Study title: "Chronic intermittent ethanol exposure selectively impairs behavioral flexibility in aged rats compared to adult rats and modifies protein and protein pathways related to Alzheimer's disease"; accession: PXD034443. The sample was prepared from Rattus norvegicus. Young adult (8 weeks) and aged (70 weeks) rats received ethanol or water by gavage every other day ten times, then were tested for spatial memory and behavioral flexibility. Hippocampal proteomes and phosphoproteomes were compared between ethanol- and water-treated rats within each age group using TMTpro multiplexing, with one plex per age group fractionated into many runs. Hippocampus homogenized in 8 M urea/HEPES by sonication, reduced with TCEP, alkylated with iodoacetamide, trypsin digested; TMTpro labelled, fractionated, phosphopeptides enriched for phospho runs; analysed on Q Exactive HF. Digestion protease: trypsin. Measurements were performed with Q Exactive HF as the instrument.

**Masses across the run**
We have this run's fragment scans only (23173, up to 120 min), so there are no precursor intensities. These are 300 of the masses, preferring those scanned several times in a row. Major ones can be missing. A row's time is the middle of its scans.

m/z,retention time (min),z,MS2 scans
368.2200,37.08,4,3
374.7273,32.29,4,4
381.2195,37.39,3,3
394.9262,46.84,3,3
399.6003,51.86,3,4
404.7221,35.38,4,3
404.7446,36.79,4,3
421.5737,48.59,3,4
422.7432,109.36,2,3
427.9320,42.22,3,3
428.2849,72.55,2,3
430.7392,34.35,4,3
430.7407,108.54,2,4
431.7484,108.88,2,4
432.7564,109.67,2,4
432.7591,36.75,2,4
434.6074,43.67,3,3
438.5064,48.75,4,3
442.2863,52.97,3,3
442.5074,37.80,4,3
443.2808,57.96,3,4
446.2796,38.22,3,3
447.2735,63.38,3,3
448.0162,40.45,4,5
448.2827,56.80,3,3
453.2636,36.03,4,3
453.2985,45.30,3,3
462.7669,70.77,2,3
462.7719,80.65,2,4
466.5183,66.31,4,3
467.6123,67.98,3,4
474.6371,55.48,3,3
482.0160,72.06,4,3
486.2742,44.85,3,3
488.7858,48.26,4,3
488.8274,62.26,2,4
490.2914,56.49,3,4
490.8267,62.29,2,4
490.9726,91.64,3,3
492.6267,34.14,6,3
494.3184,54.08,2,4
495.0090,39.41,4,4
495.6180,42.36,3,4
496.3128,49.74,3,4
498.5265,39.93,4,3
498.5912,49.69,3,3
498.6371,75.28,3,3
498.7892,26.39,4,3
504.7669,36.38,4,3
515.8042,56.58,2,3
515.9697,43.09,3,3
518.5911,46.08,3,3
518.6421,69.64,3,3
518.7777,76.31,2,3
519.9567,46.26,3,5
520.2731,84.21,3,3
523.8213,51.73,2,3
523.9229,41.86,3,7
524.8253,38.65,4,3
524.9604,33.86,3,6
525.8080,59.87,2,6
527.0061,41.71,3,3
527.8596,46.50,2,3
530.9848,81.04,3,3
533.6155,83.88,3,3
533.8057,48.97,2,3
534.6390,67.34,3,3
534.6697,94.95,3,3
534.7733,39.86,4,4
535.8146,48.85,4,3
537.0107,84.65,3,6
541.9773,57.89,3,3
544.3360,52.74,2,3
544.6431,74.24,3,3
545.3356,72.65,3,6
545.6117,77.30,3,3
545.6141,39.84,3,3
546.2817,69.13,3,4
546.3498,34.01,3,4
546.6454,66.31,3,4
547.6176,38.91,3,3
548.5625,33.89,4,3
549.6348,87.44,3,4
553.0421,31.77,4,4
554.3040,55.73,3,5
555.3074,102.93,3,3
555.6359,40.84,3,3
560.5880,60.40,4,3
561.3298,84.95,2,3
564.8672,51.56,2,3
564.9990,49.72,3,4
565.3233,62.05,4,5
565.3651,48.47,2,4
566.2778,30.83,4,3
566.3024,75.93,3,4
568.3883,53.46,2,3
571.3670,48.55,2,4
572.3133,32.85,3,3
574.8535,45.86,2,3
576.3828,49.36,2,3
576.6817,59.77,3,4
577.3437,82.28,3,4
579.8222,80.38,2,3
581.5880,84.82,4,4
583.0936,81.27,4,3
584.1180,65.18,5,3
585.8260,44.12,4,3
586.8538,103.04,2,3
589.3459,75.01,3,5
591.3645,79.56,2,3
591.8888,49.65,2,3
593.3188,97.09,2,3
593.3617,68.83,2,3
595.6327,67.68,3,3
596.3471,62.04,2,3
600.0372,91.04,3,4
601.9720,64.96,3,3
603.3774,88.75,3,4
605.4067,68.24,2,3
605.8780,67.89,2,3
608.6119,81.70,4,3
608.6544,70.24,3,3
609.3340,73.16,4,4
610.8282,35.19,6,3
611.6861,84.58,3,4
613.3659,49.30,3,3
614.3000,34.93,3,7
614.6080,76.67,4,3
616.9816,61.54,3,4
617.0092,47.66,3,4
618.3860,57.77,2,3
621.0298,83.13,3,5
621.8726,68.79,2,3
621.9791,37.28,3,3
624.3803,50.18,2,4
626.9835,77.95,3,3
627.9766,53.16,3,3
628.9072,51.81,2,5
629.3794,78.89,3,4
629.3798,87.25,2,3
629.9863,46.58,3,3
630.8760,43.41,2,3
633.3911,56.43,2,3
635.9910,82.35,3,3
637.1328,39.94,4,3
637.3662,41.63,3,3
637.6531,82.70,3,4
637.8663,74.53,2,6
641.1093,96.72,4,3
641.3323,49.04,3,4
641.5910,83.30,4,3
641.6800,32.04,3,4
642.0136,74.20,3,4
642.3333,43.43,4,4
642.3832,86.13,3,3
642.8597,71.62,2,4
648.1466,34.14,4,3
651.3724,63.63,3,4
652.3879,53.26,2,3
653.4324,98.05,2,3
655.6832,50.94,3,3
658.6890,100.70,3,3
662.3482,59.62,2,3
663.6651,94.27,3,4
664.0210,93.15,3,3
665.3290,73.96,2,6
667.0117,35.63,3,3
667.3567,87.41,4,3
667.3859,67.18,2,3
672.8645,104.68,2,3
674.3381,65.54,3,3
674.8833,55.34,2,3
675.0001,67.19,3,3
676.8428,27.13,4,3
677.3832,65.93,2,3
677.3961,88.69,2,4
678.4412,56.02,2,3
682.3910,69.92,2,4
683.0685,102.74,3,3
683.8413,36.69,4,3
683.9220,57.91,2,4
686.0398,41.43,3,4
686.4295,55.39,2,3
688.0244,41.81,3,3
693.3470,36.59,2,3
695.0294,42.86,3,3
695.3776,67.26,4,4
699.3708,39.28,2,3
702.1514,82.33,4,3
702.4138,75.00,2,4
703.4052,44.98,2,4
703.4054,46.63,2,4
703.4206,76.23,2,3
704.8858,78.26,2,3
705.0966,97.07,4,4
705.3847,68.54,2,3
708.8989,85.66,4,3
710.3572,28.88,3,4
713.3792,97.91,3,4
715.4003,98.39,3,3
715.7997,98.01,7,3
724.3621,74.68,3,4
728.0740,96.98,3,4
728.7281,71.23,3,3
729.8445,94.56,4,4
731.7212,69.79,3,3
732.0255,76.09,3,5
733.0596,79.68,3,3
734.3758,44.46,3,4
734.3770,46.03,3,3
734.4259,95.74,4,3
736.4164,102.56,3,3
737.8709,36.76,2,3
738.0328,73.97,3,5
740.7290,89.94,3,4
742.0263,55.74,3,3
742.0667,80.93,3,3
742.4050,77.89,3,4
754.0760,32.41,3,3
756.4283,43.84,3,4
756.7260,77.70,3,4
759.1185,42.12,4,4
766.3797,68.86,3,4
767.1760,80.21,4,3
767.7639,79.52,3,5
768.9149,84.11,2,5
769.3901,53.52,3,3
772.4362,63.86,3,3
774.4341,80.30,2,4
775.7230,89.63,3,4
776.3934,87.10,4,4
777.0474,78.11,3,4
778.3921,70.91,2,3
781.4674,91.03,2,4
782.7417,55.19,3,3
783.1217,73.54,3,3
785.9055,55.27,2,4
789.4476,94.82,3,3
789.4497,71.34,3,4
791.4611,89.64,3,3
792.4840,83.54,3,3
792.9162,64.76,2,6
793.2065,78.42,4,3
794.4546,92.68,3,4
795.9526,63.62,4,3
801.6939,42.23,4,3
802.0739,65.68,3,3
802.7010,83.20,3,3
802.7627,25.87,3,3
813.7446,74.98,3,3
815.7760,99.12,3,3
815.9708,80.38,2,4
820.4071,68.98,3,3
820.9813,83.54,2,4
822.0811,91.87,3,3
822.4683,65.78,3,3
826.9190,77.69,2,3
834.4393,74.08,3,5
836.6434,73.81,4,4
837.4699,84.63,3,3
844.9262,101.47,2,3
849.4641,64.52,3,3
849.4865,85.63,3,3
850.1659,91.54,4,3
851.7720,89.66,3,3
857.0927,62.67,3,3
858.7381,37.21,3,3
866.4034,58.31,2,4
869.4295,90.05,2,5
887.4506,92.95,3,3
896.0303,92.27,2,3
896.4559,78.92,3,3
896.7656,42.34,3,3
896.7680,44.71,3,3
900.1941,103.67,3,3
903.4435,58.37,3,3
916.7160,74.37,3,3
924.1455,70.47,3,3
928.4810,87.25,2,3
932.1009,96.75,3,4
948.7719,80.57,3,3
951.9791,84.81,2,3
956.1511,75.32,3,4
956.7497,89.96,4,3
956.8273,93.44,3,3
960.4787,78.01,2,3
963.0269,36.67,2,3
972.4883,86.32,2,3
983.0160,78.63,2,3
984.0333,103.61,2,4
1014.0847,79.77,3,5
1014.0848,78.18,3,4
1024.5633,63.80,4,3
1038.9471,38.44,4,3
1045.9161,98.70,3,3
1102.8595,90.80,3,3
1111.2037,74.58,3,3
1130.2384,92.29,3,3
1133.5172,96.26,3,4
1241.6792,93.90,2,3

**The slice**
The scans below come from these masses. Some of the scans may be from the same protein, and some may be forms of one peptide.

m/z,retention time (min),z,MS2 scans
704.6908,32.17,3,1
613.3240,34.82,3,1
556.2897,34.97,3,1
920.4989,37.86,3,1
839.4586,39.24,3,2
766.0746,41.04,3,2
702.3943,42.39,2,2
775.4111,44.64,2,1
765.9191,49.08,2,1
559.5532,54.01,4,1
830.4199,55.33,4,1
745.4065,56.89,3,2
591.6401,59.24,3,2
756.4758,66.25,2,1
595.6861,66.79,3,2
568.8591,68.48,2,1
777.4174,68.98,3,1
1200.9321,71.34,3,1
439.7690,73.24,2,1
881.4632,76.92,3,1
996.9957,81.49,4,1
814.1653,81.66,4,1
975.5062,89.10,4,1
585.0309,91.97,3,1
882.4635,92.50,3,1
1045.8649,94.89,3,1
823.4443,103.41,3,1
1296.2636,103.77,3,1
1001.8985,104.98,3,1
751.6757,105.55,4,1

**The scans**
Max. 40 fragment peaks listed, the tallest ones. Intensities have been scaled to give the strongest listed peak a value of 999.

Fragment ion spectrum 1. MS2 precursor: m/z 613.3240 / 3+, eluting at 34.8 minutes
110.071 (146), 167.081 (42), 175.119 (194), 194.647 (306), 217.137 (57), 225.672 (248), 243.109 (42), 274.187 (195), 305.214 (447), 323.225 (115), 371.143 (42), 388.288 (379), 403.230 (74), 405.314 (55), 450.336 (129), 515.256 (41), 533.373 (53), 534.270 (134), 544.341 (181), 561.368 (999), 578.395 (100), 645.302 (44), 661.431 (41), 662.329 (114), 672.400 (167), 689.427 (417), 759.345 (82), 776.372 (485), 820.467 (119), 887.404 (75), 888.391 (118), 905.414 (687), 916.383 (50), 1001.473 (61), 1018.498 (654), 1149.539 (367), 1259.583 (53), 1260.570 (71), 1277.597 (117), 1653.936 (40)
Candidates, best first:
- [TMTpro]-KQQMLENQMEVR (tentative, 50%)
- K[TMTpro]QQMLENQMEVR (tentative, 45%)
Identified fragments under the best match: 175.12 -> y1, 243.11 -> int(NQ), 274.19 -> y2, 305.21 -> whole tag, 403.23 -> y3, 405.31 -> a1, 533.37 -> a2, 534.27 -> y4, 544.34 -> b2-NH3, 561.37 -> b2, 645.30 -> y5-NH3, 661.43 -> a3, 662.33 -> y5, 672.40 -> b3-NH3, 689.43 -> b3, 759.35 -> y6-NH3, 776.37 -> y6, 820.47 -> b4, 887.40 -> y7-H2O, 888.39 -> y7-NH3, 905.41 -> y7, 1001.47 -> y8-NH3, 1018.50 -> y8, 1149.54 -> y9, 1259.58 -> y10-H2O, 1260.57 -> y10-NH3, 1277.60 -> y10

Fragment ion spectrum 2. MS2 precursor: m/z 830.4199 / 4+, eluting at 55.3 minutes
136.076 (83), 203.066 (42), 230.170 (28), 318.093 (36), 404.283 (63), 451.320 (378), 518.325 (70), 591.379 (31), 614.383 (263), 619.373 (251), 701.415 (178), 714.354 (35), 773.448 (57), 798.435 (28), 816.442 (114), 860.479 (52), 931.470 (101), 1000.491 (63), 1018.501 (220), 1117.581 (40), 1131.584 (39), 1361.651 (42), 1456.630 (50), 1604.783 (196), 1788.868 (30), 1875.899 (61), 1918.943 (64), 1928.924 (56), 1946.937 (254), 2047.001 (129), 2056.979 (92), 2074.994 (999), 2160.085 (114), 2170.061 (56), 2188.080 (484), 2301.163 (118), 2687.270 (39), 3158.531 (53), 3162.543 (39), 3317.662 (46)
Candidates, best first:
- [TMTpro]-VNTPGSQEEDSRPSSAQLLSDDSYK[TMTpro] (confident, 99%)
Identified fragments: 136.08 -> Y immonium, 203.07 -> int(DS), 318.09 -> int(SDD), 404.28 -> b1, 451.32 -> y1, 518.33 -> b2, 591.38 -> a3, 614.38 -> y2, 619.37 -> b3, 701.42 -> y3, 773.45 -> b5, 798.44 -> y4-H2O, 816.44 -> y4, 860.48 -> b6, 931.47 -> y5, 1000.49 -> y6-H2O, 1018.50 -> y6, 1117.58 -> b8, 1131.58 -> y7, 1361.65 -> b10, 1604.78 -> b12, 1788.87 -> b14, 1875.90 -> b15, 1918.94 -> a16, 1928.92 -> b16-H2O, 1946.94 -> b16, 2047.00 -> a17, 2056.98 -> b17-H2O, 2074.99 -> b17, 2160.09 -> a18, 2170.06 -> b18-H2O, 2188.08 -> b18, 2301.16 -> b19, 2687.27 -> b23-H2O

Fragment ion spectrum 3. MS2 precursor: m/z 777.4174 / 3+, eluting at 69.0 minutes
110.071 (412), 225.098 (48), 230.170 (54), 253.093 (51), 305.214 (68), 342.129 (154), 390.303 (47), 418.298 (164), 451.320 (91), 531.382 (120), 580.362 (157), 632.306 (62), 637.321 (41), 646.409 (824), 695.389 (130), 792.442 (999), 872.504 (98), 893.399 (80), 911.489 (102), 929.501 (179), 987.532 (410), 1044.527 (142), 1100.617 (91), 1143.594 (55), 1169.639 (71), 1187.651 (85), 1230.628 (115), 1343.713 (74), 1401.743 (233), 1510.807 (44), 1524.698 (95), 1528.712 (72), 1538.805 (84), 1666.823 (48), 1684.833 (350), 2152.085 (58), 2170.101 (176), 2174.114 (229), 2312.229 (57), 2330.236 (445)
Candidates, best first:
- [TMTpro]-LLDPEDISVDHPDEK[TMTpro] (confident, 99%)
Identified fragments: 110.07 -> H immonium, 225.10 -> int(DH-CO), 253.09 -> int(DH), 305.21 -> whole tag, 342.13 -> int(DPE), 390.30 -> a1, 418.30 -> b1, 451.32 -> y1, 531.38 -> b2, 580.36 -> y2, 646.41 -> b3, 695.39 -> y3, 792.44 -> y4, 872.50 -> b5, 911.49 -> y5-H2O, 929.50 -> y5, 987.53 -> b6, 1044.53 -> y6, 1100.62 -> b7, 1143.59 -> y7, 1169.64 -> b8-H2O, 1187.65 -> b8, 1230.63 -> y8, 1343.71 -> y9, 1401.74 -> b10, 1510.81 -> a11, 1538.81 -> b11, 1666.82 -> y12-H2O, 1684.83 -> y12, 2330.24 -> precursor

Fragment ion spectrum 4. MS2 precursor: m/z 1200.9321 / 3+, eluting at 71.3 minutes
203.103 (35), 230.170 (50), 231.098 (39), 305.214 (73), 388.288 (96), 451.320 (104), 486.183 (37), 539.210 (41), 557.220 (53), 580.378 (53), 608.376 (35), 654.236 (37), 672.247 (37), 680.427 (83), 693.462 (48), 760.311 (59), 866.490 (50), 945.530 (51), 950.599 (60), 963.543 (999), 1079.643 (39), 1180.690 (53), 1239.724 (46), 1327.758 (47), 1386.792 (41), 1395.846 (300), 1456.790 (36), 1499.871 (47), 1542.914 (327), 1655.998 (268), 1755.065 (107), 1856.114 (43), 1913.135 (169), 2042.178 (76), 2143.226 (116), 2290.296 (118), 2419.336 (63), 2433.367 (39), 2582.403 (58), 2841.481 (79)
Candidates, best first:
- TEDGTANAGSDYEFTEGTVIFK[TMTpro]PGETQK[TMTpro] (confident, 99%)
Identified fragments: 203.10 -> a2, 231.10 -> b2, 305.21 -> whole tag, 451.32 -> y1, 486.18 -> b5-H2O, 557.22 -> b6-H2O, 580.38 -> int(FK[TMTpro]), 672.25 -> b7-NH3, 680.43 -> y3, 693.46 -> int(IFK[TMTpro]), 760.31 -> b8, 866.49 -> y5, 945.53 -> y6-H2O, 963.54 -> y6, 1395.85 -> y7, 1542.91 -> y8, 1656.00 -> y9, 1755.07 -> y10, 1856.11 -> y11, 1913.14 -> y12, 2042.18 -> y13, 2143.23 -> y14, 2290.30 -> y15, 2419.34 -> y16, 2582.40 -> y17, 2841.48 -> y20

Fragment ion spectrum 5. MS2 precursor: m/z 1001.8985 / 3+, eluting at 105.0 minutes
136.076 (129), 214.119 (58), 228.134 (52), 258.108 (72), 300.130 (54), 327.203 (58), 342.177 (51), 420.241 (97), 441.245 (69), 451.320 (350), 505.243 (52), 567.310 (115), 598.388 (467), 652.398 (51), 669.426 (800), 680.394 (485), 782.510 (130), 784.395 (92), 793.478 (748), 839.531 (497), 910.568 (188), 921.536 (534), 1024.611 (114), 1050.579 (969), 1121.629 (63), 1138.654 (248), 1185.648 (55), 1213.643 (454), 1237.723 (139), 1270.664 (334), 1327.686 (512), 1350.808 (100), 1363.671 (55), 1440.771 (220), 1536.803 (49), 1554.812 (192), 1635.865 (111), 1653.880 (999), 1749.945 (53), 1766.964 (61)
Candidates, best first:
- [TMTpro]-DFLLQEYGGLNVLVNNAGIAFK[TMTpro] (confident, 99%)
Identified fragments: 136.08 -> Y immonium, 214.12 -> int(NV), 228.13 -> int(LN), 258.11 -> int(QE), 300.13 -> int(NNA), 327.20 -> int(LNV), 342.18 -> int(GGLN), 420.24 -> b1, 441.25 -> int(LVNN), 451.32 -> y1, 567.31 -> b2, 598.39 -> y2, 652.40 -> a3, 669.43 -> y3, 680.39 -> b3, 782.51 -> y4, 793.48 -> b4, 839.53 -> y5, 910.57 -> y6, 921.54 -> b5, 1024.61 -> y7, 1050.58 -> b6, 1121.63 -> y8-NH3, 1138.65 -> y8, 1185.65 -> a7, 1213.64 -> b7, 1237.72 -> y9, 1270.66 -> b8, 1327.69 -> b9, 1350.81 -> y10, 1440.77 -> b10, 1536.80 -> b11-H2O, 1554.81 -> b11, 1635.87 -> b12-H2O, 1653.88 -> b12, 1749.95 -> b13-NH3, 1766.96 -> b13

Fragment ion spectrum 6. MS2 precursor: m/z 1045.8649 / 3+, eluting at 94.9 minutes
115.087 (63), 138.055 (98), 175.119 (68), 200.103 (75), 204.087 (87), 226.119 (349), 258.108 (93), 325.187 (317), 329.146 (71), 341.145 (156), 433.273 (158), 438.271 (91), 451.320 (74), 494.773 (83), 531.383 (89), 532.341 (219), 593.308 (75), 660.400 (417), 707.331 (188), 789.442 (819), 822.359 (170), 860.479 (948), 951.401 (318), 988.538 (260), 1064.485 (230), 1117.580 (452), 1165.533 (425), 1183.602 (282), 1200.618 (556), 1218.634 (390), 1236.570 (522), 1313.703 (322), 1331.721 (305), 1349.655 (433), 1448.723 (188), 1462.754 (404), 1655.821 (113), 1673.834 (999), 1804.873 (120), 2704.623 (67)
Candidates, best first:
- [TMTpro]-QVQEAQETLMPQVLATLEDDSQTTR (confident, 99%)
Identified fragments: 175.12 -> y1, 200.10 -> int(AQ), 226.12 -> int(PQ), 258.11 -> int(QE), 325.19 -> int(PQV), 329.15 -> int(QEA), 433.27 -> b1, 438.27 -> int(PQVL), 532.34 -> b2, 660.40 -> b3, 707.33 -> y6, 789.44 -> b4, 822.36 -> y7, 860.48 -> b5, 951.40 -> y8, 988.54 -> b6, 1064.49 -> y9, 1117.58 -> b7, 1165.53 -> y10, 1200.62 -> b8-H2O, 1218.63 -> b8, 1236.57 -> y11, 1313.70 -> b9-H2O, 1331.72 -> b9, 1349.66 -> y12, 1448.72 -> y13, 1462.75 -> b10, 1655.82 -> y15-H2O, 1673.83 -> y15, 1804.87 -> y16

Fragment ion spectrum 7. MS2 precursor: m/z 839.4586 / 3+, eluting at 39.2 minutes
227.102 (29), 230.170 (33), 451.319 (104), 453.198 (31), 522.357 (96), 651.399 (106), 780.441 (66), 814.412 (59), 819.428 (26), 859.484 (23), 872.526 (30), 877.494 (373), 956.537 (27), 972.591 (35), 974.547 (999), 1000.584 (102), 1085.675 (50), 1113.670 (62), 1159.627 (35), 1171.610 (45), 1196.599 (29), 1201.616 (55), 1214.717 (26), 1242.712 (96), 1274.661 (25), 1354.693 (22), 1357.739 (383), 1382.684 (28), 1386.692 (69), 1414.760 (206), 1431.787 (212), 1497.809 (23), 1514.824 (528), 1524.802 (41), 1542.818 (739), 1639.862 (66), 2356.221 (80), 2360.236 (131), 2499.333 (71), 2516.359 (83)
Candidates, best first:
- [TMTpro]-RVPSQQIEDGQPPEEAK[TMTpro] (confident, 99%)
Identified fragments: 227.10 -> int(PE), 451.32 -> y1, 453.20 -> int(PPEE), 522.36 -> y2, 651.40 -> y3, 780.44 -> y4, 814.41 -> y12-NH3^2+, 859.48 -> y5-H2O, 872.53 -> b5, 877.49 -> y5, 956.54 -> y6-H2O, 972.59 -> a6, 974.55 -> y6, 1000.58 -> b6, 1085.68 -> a7, 1113.67 -> b7, 1159.63 -> y8, 1214.72 -> a8, 1242.71 -> b8, 1274.66 -> y9, 1357.74 -> b9, 1414.76 -> b10, 1514.82 -> a11, 1524.80 -> b11-H2O, 1542.82 -> b11, 1639.86 -> b12, 2516.36 -> precursor

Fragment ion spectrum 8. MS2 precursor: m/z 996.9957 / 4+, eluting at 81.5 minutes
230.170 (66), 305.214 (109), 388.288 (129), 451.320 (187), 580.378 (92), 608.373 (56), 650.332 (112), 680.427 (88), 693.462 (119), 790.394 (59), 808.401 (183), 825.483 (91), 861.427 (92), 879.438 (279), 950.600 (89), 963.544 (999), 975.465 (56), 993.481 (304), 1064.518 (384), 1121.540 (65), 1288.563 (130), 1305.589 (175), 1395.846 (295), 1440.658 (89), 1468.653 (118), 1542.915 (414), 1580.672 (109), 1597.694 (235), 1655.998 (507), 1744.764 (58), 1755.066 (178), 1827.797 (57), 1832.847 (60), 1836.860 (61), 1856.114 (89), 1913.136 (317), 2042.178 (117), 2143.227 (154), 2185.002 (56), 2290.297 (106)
Against scan 4, this peptide measures about 384.18 Da heavier. The peaks in common include that scan's y8, y9, y10, y11, y12, y13, y14 and y15.
Candidates, best first:
- [TMTpro]-TEDGTANAGS[Phospho]DYEFTEGTVIFK[TMTpro]PGETQK[TMTpro] (fairly confident, 95%)
Identified fragments: 305.21 -> whole tag, 451.32 -> y1, 580.38 -> int(FK[TMTpro]), 650.33 -> b3, 680.43 -> y3, 693.46 -> int(IFK[TMTpro]), 790.39 -> b5-H2O, 808.40 -> b5, 861.43 -> b6-H2O, 879.44 -> b6, 963.54 -> y6, 975.47 -> b7-H2O, 993.48 -> b7, 1064.52 -> b8, 1121.54 -> b9, 1305.59 -> b11-H3PO4, 1395.85 -> y7, 1468.65 -> b12-H3PO4, 1542.92 -> y8, 1597.69 -> b13-H3PO4, 1656.00 -> y9, 1744.76 -> b14-H3PO4, 1755.07 -> y10, 1856.11 -> y11, 1913.14 -> y12, 2042.18 -> y13, 2143.23 -> y14, 2290.30 -> y15

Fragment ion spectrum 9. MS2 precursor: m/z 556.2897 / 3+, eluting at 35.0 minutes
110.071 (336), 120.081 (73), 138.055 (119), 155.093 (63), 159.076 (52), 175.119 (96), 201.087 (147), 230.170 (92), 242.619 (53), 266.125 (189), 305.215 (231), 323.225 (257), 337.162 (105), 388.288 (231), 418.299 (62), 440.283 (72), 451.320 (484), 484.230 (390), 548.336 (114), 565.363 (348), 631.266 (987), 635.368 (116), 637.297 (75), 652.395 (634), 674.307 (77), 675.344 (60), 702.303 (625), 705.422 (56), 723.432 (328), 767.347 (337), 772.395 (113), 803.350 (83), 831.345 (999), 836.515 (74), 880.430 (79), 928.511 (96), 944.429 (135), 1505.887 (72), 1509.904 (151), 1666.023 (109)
Candidates, best first:
- HQAFM[Oxidation]AELASNK[TMTpro] (confident, 99%)
Identified fragments: 110.07 -> H immonium, 120.08 -> F immonium, 159.08 -> int(AS), 201.09 -> int(AE), 242.62 -> b4^2+, 266.13 -> b2, 305.22 -> whole tag, 337.16 -> b3, 451.32 -> y1, 484.23 -> b4, 548.34 -> y2-NH3, 565.36 -> y2, 631.27 -> b5, 635.37 -> y3-NH3, 652.40 -> y3, 674.31 -> a6, 702.30 -> b6, 705.42 -> y4-H2O, 723.43 -> y4, 767.35 -> b7-CH4SO, 803.35 -> a7, 831.35 -> b7, 836.52 -> y5, 880.43 -> b8-CH4SO, 944.43 -> b8

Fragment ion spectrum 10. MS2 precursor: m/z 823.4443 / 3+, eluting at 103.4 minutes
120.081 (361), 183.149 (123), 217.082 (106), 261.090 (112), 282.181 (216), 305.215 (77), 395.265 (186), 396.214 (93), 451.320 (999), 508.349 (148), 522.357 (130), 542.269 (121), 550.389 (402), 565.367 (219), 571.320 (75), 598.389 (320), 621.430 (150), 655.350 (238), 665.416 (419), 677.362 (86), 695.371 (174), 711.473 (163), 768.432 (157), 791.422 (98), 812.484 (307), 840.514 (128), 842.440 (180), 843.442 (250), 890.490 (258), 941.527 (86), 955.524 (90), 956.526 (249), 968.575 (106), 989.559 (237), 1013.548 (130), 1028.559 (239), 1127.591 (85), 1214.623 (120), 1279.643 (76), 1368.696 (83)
Candidates, best first:
- MEPIAIIITDTEISEFDVK[TMTpro] (confident, 99%)
Identified fragments: 120.08 -> F immonium, 217.08 -> int(TD), 261.09 -> b2, 282.18 -> int(PIA), 305.22 -> whole tag, 395.27 -> int(PIAI), 451.32 -> y1, 508.35 -> int(PIAII), 542.27 -> b5, 550.39 -> y2, 571.32 -> y7^2+, 621.43 -> int(PIAIII), 655.35 -> b6, 665.42 -> y3, 677.36 -> y9-H2O^2+, 768.43 -> b7, 812.48 -> y4, 842.44 -> y12-NH3^2+, 941.53 -> y5, 955.52 -> y14-NH3^2+, 1028.56 -> y6

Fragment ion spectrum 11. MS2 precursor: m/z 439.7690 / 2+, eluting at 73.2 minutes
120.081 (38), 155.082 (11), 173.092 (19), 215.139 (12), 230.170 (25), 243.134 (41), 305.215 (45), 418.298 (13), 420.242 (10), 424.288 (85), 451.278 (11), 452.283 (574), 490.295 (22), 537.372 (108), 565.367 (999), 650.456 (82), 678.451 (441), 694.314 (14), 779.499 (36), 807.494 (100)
Candidates, best first: no reliable match

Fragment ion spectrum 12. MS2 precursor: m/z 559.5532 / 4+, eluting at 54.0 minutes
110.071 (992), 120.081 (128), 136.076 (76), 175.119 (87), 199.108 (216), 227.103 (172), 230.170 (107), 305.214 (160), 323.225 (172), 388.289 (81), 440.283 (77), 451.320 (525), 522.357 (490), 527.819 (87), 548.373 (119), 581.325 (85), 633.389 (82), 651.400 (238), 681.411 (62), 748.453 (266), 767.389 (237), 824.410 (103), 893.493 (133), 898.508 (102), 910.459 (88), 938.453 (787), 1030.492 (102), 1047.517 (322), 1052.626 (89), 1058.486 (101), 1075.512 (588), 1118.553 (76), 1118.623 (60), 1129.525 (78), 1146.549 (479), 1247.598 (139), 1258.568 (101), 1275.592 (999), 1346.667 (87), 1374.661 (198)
Candidates, best first:
- [TMTpro]-FEAN[Deamidated]GNHAEVIPEAK[TMTpro] (confident, 98%)
Identified fragments: 110.07 -> H immonium, 120.08 -> F immonium, 199.11 -> int(PE-CO), 227.10 -> int(PE), 305.21 -> whole tag, 451.32 -> y1, 522.36 -> y2, 581.33 -> b2, 633.39 -> y3-H2O, 651.40 -> y3, 748.45 -> y4, 767.39 -> b4, 824.41 -> b5, 910.46 -> a6, 938.45 -> b6, 1047.52 -> a7, 1058.49 -> b7-NH3, 1075.51 -> b7, 1118.55 -> a8, 1129.53 -> b8-NH3, 1146.55 -> b8, 1247.60 -> a9, 1258.57 -> b9-NH3, 1275.59 -> b9, 1346.67 -> a10, 1374.66 -> b10

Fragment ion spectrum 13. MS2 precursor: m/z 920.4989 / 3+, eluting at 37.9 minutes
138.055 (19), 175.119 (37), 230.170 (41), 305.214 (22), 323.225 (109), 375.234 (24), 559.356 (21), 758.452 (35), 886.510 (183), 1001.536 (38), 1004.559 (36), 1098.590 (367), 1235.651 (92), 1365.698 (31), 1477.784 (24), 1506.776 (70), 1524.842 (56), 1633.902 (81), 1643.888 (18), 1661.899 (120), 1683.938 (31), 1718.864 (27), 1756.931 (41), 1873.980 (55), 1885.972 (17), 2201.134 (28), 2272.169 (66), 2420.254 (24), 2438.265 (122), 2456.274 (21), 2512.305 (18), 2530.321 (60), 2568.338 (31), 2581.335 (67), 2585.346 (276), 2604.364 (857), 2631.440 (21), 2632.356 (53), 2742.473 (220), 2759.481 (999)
Candidates, best first:
- [TMTpro]-EAEK[TMTpro]LESEHPDQAQAILSR (confident, 99%)
Identified fragments: 175.12 -> y1, 305.21 -> whole tag, 375.23 -> y3, 559.36 -> y5, 758.45 -> y7, 886.51 -> y8, 1001.54 -> y9, 1098.59 -> y10, 1235.65 -> y11, 1524.84 -> b8, 1633.90 -> a9, 1643.89 -> b9-H2O, 1661.90 -> b9, 1873.98 -> b11, 2201.13 -> b14, 2272.17 -> b15, 2568.34 -> b18-NH3, 2759.48 -> precursor

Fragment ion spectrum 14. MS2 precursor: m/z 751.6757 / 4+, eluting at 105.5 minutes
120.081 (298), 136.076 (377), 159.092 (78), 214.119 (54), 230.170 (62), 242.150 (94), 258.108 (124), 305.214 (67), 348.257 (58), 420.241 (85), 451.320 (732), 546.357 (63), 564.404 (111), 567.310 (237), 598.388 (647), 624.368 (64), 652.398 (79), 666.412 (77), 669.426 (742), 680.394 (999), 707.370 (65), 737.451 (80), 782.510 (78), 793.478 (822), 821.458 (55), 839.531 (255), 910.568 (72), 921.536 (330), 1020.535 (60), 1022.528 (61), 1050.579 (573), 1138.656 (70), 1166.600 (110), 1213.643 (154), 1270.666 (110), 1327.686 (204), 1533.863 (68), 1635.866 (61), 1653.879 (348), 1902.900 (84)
The same neutral mass as scan 5, in a different charge state. The peaks in common include that scan's b12, y1, y2, y3, y4, y5, y6 and y8.
Candidates, best first:
- [TMTpro]-DFLLQEYGGLNVLVNNAGIAFK[TMTpro] (confident, 99%)
Identified fragments: 120.08 -> F immonium, 136.08 -> Y immonium, 214.12 -> int(NV), 242.15 -> int(LQ), 258.11 -> int(QE), 305.21 -> whole tag, 420.24 -> b1, 451.32 -> y1, 567.31 -> b2, 598.39 -> y2, 652.40 -> a3, 669.43 -> y3, 680.39 -> b3, 782.51 -> y4, 793.48 -> b4, 839.53 -> y5, 910.57 -> y6, 921.54 -> b5, 1050.58 -> b6, 1138.66 -> y8, 1213.64 -> b7, 1270.67 -> b8, 1327.69 -> b9, 1635.87 -> b12-H2O, 1653.88 -> b12

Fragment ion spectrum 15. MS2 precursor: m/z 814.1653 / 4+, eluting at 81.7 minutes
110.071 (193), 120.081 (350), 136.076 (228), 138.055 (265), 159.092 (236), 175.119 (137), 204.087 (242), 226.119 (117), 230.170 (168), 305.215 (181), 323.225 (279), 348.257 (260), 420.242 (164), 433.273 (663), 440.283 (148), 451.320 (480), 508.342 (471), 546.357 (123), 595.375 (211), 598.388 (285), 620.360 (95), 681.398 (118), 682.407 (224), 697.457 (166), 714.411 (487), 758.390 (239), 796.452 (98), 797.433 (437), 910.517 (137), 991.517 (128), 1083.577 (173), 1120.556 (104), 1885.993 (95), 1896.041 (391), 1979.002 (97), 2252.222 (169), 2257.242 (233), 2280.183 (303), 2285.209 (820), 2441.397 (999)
Candidates, best first:
- [TMTpro]-QPPSPQGSPEDDTLEQVSFLDSSGK[TMTpro] (fairly confident, 90%)
Identified fragments: 120.08 -> F immonium, 305.22 -> whole tag, 433.27 -> b1, 451.32 -> y1, 508.34 -> y2, 595.38 -> y3, 682.41 -> y4, 714.41 -> b4, 797.43 -> y5, 910.52 -> y6, 1083.58 -> b8, 1120.56 -> y18-H2O^2+

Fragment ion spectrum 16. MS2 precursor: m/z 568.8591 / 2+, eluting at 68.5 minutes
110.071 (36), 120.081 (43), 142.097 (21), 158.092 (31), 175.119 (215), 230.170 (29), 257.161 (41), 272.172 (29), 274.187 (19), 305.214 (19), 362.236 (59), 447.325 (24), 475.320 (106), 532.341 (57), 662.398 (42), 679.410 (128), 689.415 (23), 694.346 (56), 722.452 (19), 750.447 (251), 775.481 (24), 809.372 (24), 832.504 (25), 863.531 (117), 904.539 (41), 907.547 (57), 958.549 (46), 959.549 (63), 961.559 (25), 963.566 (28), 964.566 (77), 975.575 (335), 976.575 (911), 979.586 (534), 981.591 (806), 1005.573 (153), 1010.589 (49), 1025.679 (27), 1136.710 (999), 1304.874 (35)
Candidates, best first:
- [TMTpro]-GIGFAIVR (confident, 99%)
Identified fragments: 120.08 -> F immonium, 158.09 -> y1-NH3, 175.12 -> y1, 257.16 -> y2-NH3, 274.19 -> y2, 305.21 -> whole tag, 362.24 -> b1, 447.33 -> a2, 475.32 -> b2, 532.34 -> b3, 662.40 -> y6, 679.41 -> b4, 722.45 -> a5, 750.45 -> b5, 775.48 -> y7, 863.53 -> b6, 1136.71 -> precursor

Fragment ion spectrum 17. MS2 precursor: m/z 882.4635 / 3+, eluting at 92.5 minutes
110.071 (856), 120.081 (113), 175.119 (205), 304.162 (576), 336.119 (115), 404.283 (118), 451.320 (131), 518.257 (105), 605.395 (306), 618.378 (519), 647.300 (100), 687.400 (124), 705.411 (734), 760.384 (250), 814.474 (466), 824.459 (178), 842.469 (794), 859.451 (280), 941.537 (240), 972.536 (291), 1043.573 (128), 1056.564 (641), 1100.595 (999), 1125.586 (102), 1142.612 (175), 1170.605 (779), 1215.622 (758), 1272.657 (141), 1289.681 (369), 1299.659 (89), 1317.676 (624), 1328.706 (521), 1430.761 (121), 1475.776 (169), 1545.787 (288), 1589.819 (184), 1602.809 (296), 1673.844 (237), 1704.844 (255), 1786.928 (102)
Candidates, best first:
- [TMTpro]-VVN[Deamidated]SHVDNFLDGALVLEVDER (confident, 98%)
Identified fragments: 110.07 -> H immonium, 120.08 -> F immonium, 175.12 -> y1, 304.16 -> y2, 404.28 -> b1, 518.26 -> y4, 618.38 -> b3, 647.30 -> y5, 687.40 -> b4-H2O, 705.41 -> b4, 760.38 -> y6, 814.47 -> a5, 824.46 -> b5-H2O, 842.47 -> b5, 859.45 -> y7, 941.54 -> b6, 972.54 -> y8, 1043.57 -> y9, 1056.56 -> b7, 1100.60 -> y10, 1142.61 -> a8, 1170.61 -> b8, 1215.62 -> y11, 1289.68 -> a9, 1299.66 -> b9-H2O, 1317.68 -> b9, 1328.71 -> y12, 1430.76 -> b10, 1475.78 -> y13, 1545.79 -> b11, 1589.82 -> y14, 1602.81 -> b12, 1673.84 -> b13, 1704.84 -> y15, 1786.93 -> b14

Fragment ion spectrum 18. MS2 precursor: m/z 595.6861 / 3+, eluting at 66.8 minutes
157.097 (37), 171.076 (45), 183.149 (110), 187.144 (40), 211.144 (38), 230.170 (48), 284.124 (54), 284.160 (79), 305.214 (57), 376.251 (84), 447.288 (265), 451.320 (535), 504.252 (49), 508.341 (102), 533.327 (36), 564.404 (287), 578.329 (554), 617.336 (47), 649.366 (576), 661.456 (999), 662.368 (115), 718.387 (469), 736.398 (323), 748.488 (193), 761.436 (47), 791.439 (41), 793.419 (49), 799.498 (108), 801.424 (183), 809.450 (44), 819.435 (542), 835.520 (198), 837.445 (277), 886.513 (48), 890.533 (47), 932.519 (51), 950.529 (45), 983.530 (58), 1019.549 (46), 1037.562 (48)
Candidates, best first:
- [TMTpro]-AAMASTLSSPLK[TMTpro] (confident, 99%)
Identified fragments: 183.15 -> int(PL-CO), 211.14 -> int(PL), 305.21 -> whole tag, 376.25 -> b1, 447.29 -> b2, 451.32 -> y1, 564.40 -> y2, 578.33 -> b3, 649.37 -> b4, 661.46 -> y3, 718.39 -> b5-H2O, 736.40 -> b5, 748.49 -> y4, 809.45 -> a6, 819.44 -> b6-H2O, 835.52 -> y5, 837.45 -> b6, 932.52 -> b7-H2O, 950.53 -> b7, 1019.55 -> b8-H2O, 1037.56 -> b8

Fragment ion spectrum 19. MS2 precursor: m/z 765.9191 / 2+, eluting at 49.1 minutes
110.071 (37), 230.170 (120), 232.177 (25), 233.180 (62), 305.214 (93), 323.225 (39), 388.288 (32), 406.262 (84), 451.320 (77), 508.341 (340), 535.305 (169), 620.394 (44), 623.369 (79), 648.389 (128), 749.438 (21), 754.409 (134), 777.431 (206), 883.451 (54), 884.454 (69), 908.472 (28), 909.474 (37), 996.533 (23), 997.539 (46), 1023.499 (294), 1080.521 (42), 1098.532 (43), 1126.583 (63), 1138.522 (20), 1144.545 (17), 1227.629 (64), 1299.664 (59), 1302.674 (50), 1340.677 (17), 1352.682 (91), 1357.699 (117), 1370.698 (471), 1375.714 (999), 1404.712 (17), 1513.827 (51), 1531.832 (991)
Candidates, best first:
- [TMTpro]-TEIEMDGK[TMTpro] (confident, 99%)
Identified fragments: 305.21 -> whole tag, 406.26 -> b1, 451.32 -> y1, 508.34 -> y2, 535.31 -> b2, 620.39 -> a3, 623.37 -> y3, 648.39 -> b3, 749.44 -> a4, 754.41 -> y4, 777.43 -> b4, 883.45 -> y5, 908.47 -> b5, 996.53 -> y6, 1023.50 -> b6, 1080.52 -> b7

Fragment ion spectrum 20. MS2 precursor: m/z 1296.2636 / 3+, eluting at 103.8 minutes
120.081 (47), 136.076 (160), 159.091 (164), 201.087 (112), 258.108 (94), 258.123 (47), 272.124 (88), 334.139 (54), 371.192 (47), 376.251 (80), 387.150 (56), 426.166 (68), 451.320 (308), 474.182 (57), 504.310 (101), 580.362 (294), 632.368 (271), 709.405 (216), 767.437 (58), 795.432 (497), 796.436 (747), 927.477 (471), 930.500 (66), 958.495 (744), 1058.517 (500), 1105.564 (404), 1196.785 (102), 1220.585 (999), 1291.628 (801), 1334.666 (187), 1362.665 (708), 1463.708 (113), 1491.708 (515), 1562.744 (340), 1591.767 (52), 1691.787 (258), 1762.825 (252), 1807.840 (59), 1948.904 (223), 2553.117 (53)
Candidates, best first:
- [TMTpro]-AQQYYFDAAEAEAWMSEQELYMMSEEK[TMTpro] (confident, 99%)
Identified fragments: 120.08 -> F immonium, 136.08 -> Y immonium, 159.09 -> W immonium, 201.09 -> int(AE), 258.11 -> int(EQ), 258.12 -> int(AW), 272.12 -> int(AAE), 334.14 -> int(FDA), 371.19 -> int(QEL), 376.25 -> b1, 387.15 -> int(EQE), 426.17 -> int(YFD), 451.32 -> y1, 474.18 -> int(SEQE), 504.31 -> b2, 580.36 -> y2, 632.37 -> b3, 709.41 -> y3, 767.44 -> a4, 795.43 -> b4, 796.44 -> y4, 927.48 -> y5, 930.50 -> a5, 958.50 -> b5, 1058.52 -> y6, 1105.56 -> b6, 1220.59 -> b7, 1291.63 -> b8, 1334.67 -> y8, 1362.67 -> b9, 1463.71 -> y9, 1491.71 -> b10, 1562.74 -> b11, 1591.77 -> y10, 1691.79 -> b12, 1762.83 -> b13, 1807.84 -> y12, 1948.90 -> b14, 2553.12 -> b19

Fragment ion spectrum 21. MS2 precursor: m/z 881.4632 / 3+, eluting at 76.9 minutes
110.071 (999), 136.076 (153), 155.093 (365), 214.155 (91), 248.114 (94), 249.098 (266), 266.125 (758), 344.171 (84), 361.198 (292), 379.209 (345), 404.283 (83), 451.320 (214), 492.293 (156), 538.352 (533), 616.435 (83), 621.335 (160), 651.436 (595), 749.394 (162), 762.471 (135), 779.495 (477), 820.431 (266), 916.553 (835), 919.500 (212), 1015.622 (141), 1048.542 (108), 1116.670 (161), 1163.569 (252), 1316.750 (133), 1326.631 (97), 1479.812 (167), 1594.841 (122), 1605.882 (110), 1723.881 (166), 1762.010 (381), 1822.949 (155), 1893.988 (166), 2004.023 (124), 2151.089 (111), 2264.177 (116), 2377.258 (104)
Candidates, best first:
- HQILEQAVEDYAETVHQLSK[TMTpro] (confident, 99%)
Identified fragments: 110.07 -> H immonium, 136.08 -> Y immonium, 248.11 -> b2-H2O, 249.10 -> b2-NH3, 266.13 -> b2, 361.20 -> b3-H2O, 379.21 -> b3, 451.32 -> y1, 492.29 -> b4, 538.35 -> y2, 621.34 -> b5, 651.44 -> y3, 749.39 -> b6, 762.47 -> y4-NH3, 779.50 -> y4, 820.43 -> b7, 916.55 -> y5, 919.50 -> b8, 1015.62 -> y6, 1048.54 -> b9, 1116.67 -> y7, 1163.57 -> b10, 1316.75 -> y9, 1326.63 -> b11, 1479.81 -> y10, 1594.84 -> y11, 1723.88 -> y12, 1822.95 -> y13, 1893.99 -> y14, 2004.02 -> y15-H2O, 2151.09 -> y16, 2264.18 -> y17, 2377.26 -> y18

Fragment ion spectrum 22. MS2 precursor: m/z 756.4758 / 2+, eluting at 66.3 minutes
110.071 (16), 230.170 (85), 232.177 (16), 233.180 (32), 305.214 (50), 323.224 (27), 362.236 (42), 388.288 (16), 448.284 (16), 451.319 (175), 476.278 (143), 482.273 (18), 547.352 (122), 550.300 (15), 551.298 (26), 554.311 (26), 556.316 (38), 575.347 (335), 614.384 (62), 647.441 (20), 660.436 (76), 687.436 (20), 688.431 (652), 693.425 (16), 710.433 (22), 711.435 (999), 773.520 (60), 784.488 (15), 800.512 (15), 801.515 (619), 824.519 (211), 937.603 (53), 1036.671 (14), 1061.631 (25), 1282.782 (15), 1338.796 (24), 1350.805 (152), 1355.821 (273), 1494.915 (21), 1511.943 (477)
Candidates, best first:
- [TMTpro]-GNVIIPYK[TMTpro] (confident, 99%)
Identified fragments: 305.21 -> whole tag, 362.24 -> b1, 448.28 -> a2, 451.32 -> y1, 476.28 -> b2, 547.35 -> a3, 575.35 -> b3, 614.38 -> y2, 660.44 -> a4, 688.43 -> b4, 693.43 -> y3-H2O, 711.44 -> y3, 773.52 -> a5, 784.49 -> b5-NH3, 801.52 -> b5, 824.52 -> y4, 937.60 -> y5, 1036.67 -> y6, 1061.63 -> b7, 1511.94 -> precursor

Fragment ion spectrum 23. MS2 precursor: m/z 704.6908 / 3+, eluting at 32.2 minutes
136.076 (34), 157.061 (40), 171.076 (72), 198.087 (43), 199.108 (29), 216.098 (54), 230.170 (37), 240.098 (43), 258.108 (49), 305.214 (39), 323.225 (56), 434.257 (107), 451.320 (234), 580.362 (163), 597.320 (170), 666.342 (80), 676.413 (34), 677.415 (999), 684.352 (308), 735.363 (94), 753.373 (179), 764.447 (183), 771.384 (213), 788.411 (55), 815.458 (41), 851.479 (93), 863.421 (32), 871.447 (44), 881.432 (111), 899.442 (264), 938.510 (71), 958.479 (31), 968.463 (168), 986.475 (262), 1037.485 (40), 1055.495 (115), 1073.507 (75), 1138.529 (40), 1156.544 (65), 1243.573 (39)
Candidates, best first:
- [TMTpro]-EYSSQSSTSSSPEK[TMTpro] (confident, 99%)
Identified fragments: 136.08 -> Y immonium, 198.09 -> int(SQ-H2O), 216.10 -> int(SQ), 305.21 -> whole tag, 434.26 -> b1, 451.32 -> y1, 580.36 -> y2, 597.32 -> b2, 666.34 -> b3-H2O, 677.42 -> y3, 684.35 -> b3, 753.37 -> b4-H2O, 764.45 -> y4, 771.38 -> b4, 851.48 -> y5, 871.45 -> a5, 881.43 -> b5-H2O, 899.44 -> b5, 938.51 -> y6, 958.48 -> a6, 968.46 -> b6-H2O, 986.48 -> b6, 1055.50 -> b7-H2O, 1073.51 -> b7, 1156.54 -> b8-H2O, 1243.57 -> b9-H2O

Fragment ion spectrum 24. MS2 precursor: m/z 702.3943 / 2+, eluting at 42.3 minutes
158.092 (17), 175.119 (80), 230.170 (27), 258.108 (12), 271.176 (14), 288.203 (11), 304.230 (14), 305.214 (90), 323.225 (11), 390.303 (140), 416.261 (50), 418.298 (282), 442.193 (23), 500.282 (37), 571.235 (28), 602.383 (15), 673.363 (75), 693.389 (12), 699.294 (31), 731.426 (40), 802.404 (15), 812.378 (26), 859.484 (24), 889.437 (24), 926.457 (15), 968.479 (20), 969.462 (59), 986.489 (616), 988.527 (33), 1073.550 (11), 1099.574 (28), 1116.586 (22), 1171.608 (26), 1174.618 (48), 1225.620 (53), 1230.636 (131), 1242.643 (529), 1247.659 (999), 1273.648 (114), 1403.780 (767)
Candidates, best first:
- [TMTpro]-IPSEQEQLR (confident, 99%)
Identified fragments: 158.09 -> y1-NH3, 175.12 -> y1, 271.18 -> y2-NH3, 288.20 -> y2, 305.21 -> whole tag, 390.30 -> a1, 416.26 -> y3, 418.30 -> b1, 442.19 -> int(PSEQ), 571.24 -> int(PSEQE), 602.38 -> b3, 673.36 -> y5, 693.39 -> precursor-H2O^2+, 699.29 -> int(PSEQEQ), 731.43 -> b4, 802.40 -> y6, 859.48 -> b5, 889.44 -> y7, 968.48 -> y8-H2O, 969.46 -> y8-NH3, 986.49 -> y8, 988.53 -> b6, 1116.59 -> b7, 1403.78 -> precursor

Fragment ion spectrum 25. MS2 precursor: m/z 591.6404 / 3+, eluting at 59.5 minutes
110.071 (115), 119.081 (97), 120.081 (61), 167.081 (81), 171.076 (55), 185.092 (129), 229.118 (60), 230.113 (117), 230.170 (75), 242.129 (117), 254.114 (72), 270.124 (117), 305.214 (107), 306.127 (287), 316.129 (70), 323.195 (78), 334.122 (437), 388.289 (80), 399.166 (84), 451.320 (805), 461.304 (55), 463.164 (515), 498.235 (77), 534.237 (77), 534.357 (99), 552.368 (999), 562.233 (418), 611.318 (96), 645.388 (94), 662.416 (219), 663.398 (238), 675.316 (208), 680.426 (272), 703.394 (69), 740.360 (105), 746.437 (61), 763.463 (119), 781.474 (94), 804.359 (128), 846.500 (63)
Candidates, best first:
- M[Oxidation]WEVLESTTQTK[TMTpro] (fairly confident, 85%)
- MW[Oxidation]EVLESTTQTK[TMTpro] (doubtful, 15%)
Identified fragments under the best match: 229.12 -> int(EV), 230.11 -> int(TQ), 270.12 -> b2-CH4SO, 305.21 -> whole tag, 306.13 -> a2, 316.13 -> int(WE), 334.12 -> b2, 399.17 -> b3-CH4SO, 451.32 -> y1, 463.16 -> b3, 498.24 -> b4-CH4SO, 534.24 -> a4, 534.36 -> y2-H2O, 552.37 -> y2, 562.23 -> b4, 611.32 -> b5-CH4SO, 662.42 -> y3-H2O, 663.40 -> y3-NH3, 675.32 -> b5, 680.43 -> y3, 740.36 -> b6-CH4SO, 763.46 -> y4-H2O, 781.47 -> y4, 804.36 -> b6

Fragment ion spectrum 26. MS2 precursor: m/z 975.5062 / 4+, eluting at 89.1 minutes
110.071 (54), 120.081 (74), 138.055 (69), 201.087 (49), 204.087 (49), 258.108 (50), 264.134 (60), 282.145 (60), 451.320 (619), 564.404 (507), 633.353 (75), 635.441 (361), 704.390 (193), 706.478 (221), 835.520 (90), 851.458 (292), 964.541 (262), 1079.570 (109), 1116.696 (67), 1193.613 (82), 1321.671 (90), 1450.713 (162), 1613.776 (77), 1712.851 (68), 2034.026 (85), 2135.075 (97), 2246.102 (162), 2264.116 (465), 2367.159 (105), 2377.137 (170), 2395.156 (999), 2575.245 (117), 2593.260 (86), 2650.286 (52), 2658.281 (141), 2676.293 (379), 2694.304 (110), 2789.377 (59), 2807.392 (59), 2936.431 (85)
Candidates, best first:
- [TMTpro]-QAEAFLN[Deamidated]NQEYVLAHTEMPTTLEGAEAAIK[TMTpro] (fairly confident, 95%)
- [TMTpro]-QAEAFLNN[Deamidated]QEYVLAHTEMPTTLEGAEAAIK[TMTpro] (doubtful, 5%)
Identified fragments under the best match: 110.07 -> H immonium, 120.08 -> F immonium, 201.09 -> int(AE), 258.11 -> int(QE), 451.32 -> y1, 564.40 -> y2, 633.35 -> b3, 635.44 -> y3, 704.39 -> b4, 706.48 -> y4, 835.52 -> y5, 851.46 -> b5, 964.54 -> b6, 1079.57 -> b7, 1193.61 -> b8, 1321.67 -> b9, 1450.71 -> b10, 1613.78 -> b11, 1712.85 -> b12, 2034.03 -> b15, 2135.08 -> b16, 2246.10 -> b17-H2O, 2264.12 -> b17, 2367.16 -> a18, 2377.14 -> b18-H2O, 2395.16 -> b18, 2575.25 -> b20-H2O, 2593.26 -> b20, 2676.29 -> b21-H2O, 2694.30 -> b21, 2789.38 -> b22-H2O, 2807.39 -> b22, 2936.43 -> b23

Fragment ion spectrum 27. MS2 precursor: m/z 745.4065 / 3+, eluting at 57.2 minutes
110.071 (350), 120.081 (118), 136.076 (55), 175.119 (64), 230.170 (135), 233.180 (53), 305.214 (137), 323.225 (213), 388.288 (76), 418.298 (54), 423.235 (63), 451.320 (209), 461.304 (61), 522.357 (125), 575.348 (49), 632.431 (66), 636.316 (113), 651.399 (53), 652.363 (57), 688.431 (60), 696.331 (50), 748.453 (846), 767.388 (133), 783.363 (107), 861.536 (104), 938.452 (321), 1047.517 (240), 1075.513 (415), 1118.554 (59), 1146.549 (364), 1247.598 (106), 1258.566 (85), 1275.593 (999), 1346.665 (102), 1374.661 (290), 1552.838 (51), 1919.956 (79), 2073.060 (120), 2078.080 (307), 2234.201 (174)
Compared with scan 12, this peptide measures about 0.99 Da lighter. Recurring here: scan 12's y1, y2, y3 and y4.
Candidates, best first:
- [TMTpro]-FEANGNHAEVIPEAK[TMTpro] (fairly confident, 90%)
Identified fragments: 110.07 -> H immonium, 120.08 -> F immonium, 305.21 -> whole tag, 451.32 -> y1, 522.36 -> y2, 651.40 -> y3, 652.36 -> b3, 748.45 -> y4, 861.54 -> y5, 2234.20 -> precursor

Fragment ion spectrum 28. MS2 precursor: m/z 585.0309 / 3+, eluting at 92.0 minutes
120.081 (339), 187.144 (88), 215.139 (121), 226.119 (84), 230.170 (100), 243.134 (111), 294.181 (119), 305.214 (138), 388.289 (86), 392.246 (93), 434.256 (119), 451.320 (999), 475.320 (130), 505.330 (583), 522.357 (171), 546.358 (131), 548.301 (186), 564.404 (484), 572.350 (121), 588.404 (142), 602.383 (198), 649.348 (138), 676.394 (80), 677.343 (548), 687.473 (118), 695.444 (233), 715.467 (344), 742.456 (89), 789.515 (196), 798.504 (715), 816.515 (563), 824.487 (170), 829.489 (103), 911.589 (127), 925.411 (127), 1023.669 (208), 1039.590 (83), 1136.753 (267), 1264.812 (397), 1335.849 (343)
Candidates, best first:
- [TMTpro]-SLPITIEMLK[TMTpro] (confident, 99%)
Identified fragments: 187.14 -> int(IT-CO), 215.14 -> int(IT), 243.13 -> int(IE), 305.21 -> whole tag, 392.25 -> b1, 451.32 -> y1, 505.33 -> b2, 564.40 -> y2, 602.38 -> b3, 687.47 -> a4, 695.44 -> y3, 715.47 -> b4, 798.50 -> b5-H2O, 816.52 -> b5, 824.49 -> y4, 911.59 -> b6-H2O

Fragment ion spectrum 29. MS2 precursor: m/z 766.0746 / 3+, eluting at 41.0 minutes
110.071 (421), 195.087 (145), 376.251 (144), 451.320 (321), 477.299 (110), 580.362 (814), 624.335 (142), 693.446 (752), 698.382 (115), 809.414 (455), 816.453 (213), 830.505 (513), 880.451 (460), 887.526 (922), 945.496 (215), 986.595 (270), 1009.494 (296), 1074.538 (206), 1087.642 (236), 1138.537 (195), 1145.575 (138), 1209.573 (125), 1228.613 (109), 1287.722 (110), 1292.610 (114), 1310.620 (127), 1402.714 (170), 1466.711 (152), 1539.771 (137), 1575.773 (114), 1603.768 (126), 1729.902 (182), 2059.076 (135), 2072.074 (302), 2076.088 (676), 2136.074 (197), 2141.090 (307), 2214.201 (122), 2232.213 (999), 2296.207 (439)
Candidates, best first:
- [TMTpro]-ATM[Oxidation]GQAEEATVGHIEK[TMTpro] (confident, 99%)
Identified fragments: 110.07 -> H immonium, 195.09 -> int(GH), 376.25 -> b1, 451.32 -> y1, 477.30 -> b2, 580.36 -> y2, 624.34 -> b3, 693.45 -> y3, 809.41 -> b5, 816.45 -> b6-CH4SO, 830.51 -> y4, 880.45 -> b6, 887.53 -> y5, 945.50 -> b7-CH4SO, 986.60 -> y6, 1009.49 -> b7, 1074.54 -> b8-CH4SO, 1087.64 -> y7, 1138.54 -> b8, 1145.58 -> b9-CH4SO, 1209.57 -> b9, 1287.72 -> y9, 1292.61 -> b10-H2O, 1310.62 -> b10, 1402.71 -> b12-CH4SO, 1466.71 -> b12, 1539.77 -> b13-CH4SO, 1575.77 -> a13, 1603.77 -> b13, 2296.21 -> precursor

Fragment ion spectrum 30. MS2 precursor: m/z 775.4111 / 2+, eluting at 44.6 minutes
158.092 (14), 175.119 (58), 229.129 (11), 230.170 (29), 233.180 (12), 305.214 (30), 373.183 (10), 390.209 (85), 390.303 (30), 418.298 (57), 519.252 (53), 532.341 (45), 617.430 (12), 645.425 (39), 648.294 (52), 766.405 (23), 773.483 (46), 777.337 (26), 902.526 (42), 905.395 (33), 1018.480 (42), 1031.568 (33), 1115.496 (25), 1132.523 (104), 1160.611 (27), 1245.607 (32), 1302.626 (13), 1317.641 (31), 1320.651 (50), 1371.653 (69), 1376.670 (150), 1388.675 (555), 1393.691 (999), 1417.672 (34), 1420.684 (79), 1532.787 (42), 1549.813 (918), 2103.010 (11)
Candidates, best first:
- [TMTpro]-LNLQEEEGSAR (confident, 99%)
Identified fragments: 158.09 -> y1-NH3, 175.12 -> y1, 229.13 -> y2-NH3, 305.21 -> whole tag, 373.18 -> y4-NH3, 390.21 -> y4, 390.30 -> a1, 418.30 -> b1, 519.25 -> y5, 532.34 -> b2, 617.43 -> a3, 645.43 -> b3, 648.29 -> y6, 766.41 -> precursor-H2O^2+, 773.48 -> b4, 777.34 -> y7, 902.53 -> b5, 905.40 -> y8, 1018.48 -> y9, 1031.57 -> b6, 1115.50 -> y10-NH3, 1132.52 -> y10, 1160.61 -> b7, 1549.81 -> precursor

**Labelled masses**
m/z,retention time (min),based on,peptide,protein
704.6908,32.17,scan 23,[TMTpro]-EYSSQSSTSSSPEK[TMTpro],Ank3
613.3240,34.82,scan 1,[TMTpro]-KQQMLENQMEVR (site uncertain),Sptbn1
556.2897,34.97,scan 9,HQAFM[Oxidation]AELASNK[TMTpro],Sptbn1
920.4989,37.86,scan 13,[TMTpro]-EAEK[TMTpro]LESEHPDQAQAILSR,Sptbn1
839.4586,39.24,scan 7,[TMTpro]-RVPSQQIEDGQPPEEAK[TMTpro],Ank3
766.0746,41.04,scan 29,[TMTpro]-ATM[Oxidation]GQAEEATVGHIEK[TMTpro],Akap5
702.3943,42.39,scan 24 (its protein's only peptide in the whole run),[TMTpro]-IPSEQEQLR,Upf1 (rests on one peptide)
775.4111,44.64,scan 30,[TMTpro]-LNLQEEEGSAR,Ank3
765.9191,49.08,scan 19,[TMTpro]-TEIEMDGK[TMTpro],Slc8a1
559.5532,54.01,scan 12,[TMTpro]-FEAN[Deamidated]GNHAEVIPEAK[TMTpro],Ank3
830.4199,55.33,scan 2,[TMTpro]-VNTPGSQEEDSRPSSAQLLSDDSYK[TMTpro],Ank3
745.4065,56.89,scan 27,[TMTpro]-FEANGNHAEVIPEAK[TMTpro],Ank3
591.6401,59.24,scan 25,M[Oxidation]WEVLESTTQTK[TMTpro] (site uncertain),Sptbn1
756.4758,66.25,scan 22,[TMTpro]-GNVIIPYK[TMTpro],Slc8a1
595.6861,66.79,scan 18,[TMTpro]-AAMASTLSSPLK[TMTpro],Ank3
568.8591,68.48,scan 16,[TMTpro]-GIGFAIVR,Cbr1
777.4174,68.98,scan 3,[TMTpro]-LLDPEDISVDHPDEK[TMTpro],Sptbn1
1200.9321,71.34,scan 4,TEDGTANAGSDYEFTEGTVIFK[TMTpro]PGETQK[TMTpro],Slc8a1
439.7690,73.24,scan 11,unknown,-
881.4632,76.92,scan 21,HQILEQAVEDYAETVHQLSK[TMTpro],Sptbn1
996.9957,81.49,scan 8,[TMTpro]-TEDGTANAGS[Phospho]DYEFTEGTVIFK[TMTpro]PGETQK[TMTpro],Slc8a1
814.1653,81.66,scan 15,[TMTpro]-QPPSPQGSPEDDTLEQVSFLDSSGK[TMTpro],Ank3
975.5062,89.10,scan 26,[TMTpro]-QAEAFLN[Deamidated]NQEYVLAHTEMPTTLEGAEAAIK[TMTpro] (site uncertain),Sptbn1
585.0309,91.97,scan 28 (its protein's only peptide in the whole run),[TMTpro]-SLPITIEMLK[TMTpro],Phactr4 (rests on one peptide)
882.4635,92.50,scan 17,[TMTpro]-VVN[Deamidated]SHVDNFLDGALVLEVDER,Slc8a1
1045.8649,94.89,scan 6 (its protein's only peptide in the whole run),[TMTpro]-QVQEAQETLMPQVLATLEDDSQTTR,Dnaaf5 (rests on one peptide)
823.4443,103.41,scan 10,MEPIAIIITDTEISEFDVK[TMTpro],Akap5
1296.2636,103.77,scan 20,[TMTpro]-AQQYYFDAAEAEAWMSEQELYMMSEEK[TMTpro],Sptbn1
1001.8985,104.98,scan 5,[TMTpro]-DFLLQEYGGLNVLVNNAGIAFK[TMTpro],Cbr1
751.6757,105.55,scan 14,[TMTpro]-DFLLQEYGGLNVLVNNAGIAFK[TMTpro],Cbr1

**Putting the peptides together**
- Scans 1, 3, 9, 13, 20, 21, 25 and 26: 8 peptides of Spectrin beta chain (Sptbn1, A6JQC5). These scans cover residues 250-264, 1018-1036, 1180-1209, 1316-1327, 1361-1372, 1421-1432, 1594-1620 and 1634-1653 of its 2363 residues.
- Scans 2, 7, 12, 15, 18, 23, 27 and 30: 7 peptides of Ankyrin 3 (Ank3, A0ABK0M8U1). These scans cover residues 1655-1666, 2366-2390, 2574-2587, 2630-2646, 3085-3109, 4164-4178 and 4257-4267 of its 4292 residues.
- Scans 4, 8, 17, 19 and 22: 4 peptides of Sodium/calcium exchanger 1 (Slc8a1, Q01728). These scans cover residues 284-312, 443-470 and 565-572 of its 971 residues.
- Scans 5, 14 and 16: 2 peptides of Carbonyl reductase [NADPH] 1 (Cbr1, P47727). These scans cover residues 16-23 and 75-96 of its 277 residues.
- Scans 10 and 29: 2 peptides of A-kinase anchor protein 5 (Akap5, P24587). These scans cover residues 412-427 and 622-640 of its 714 residues.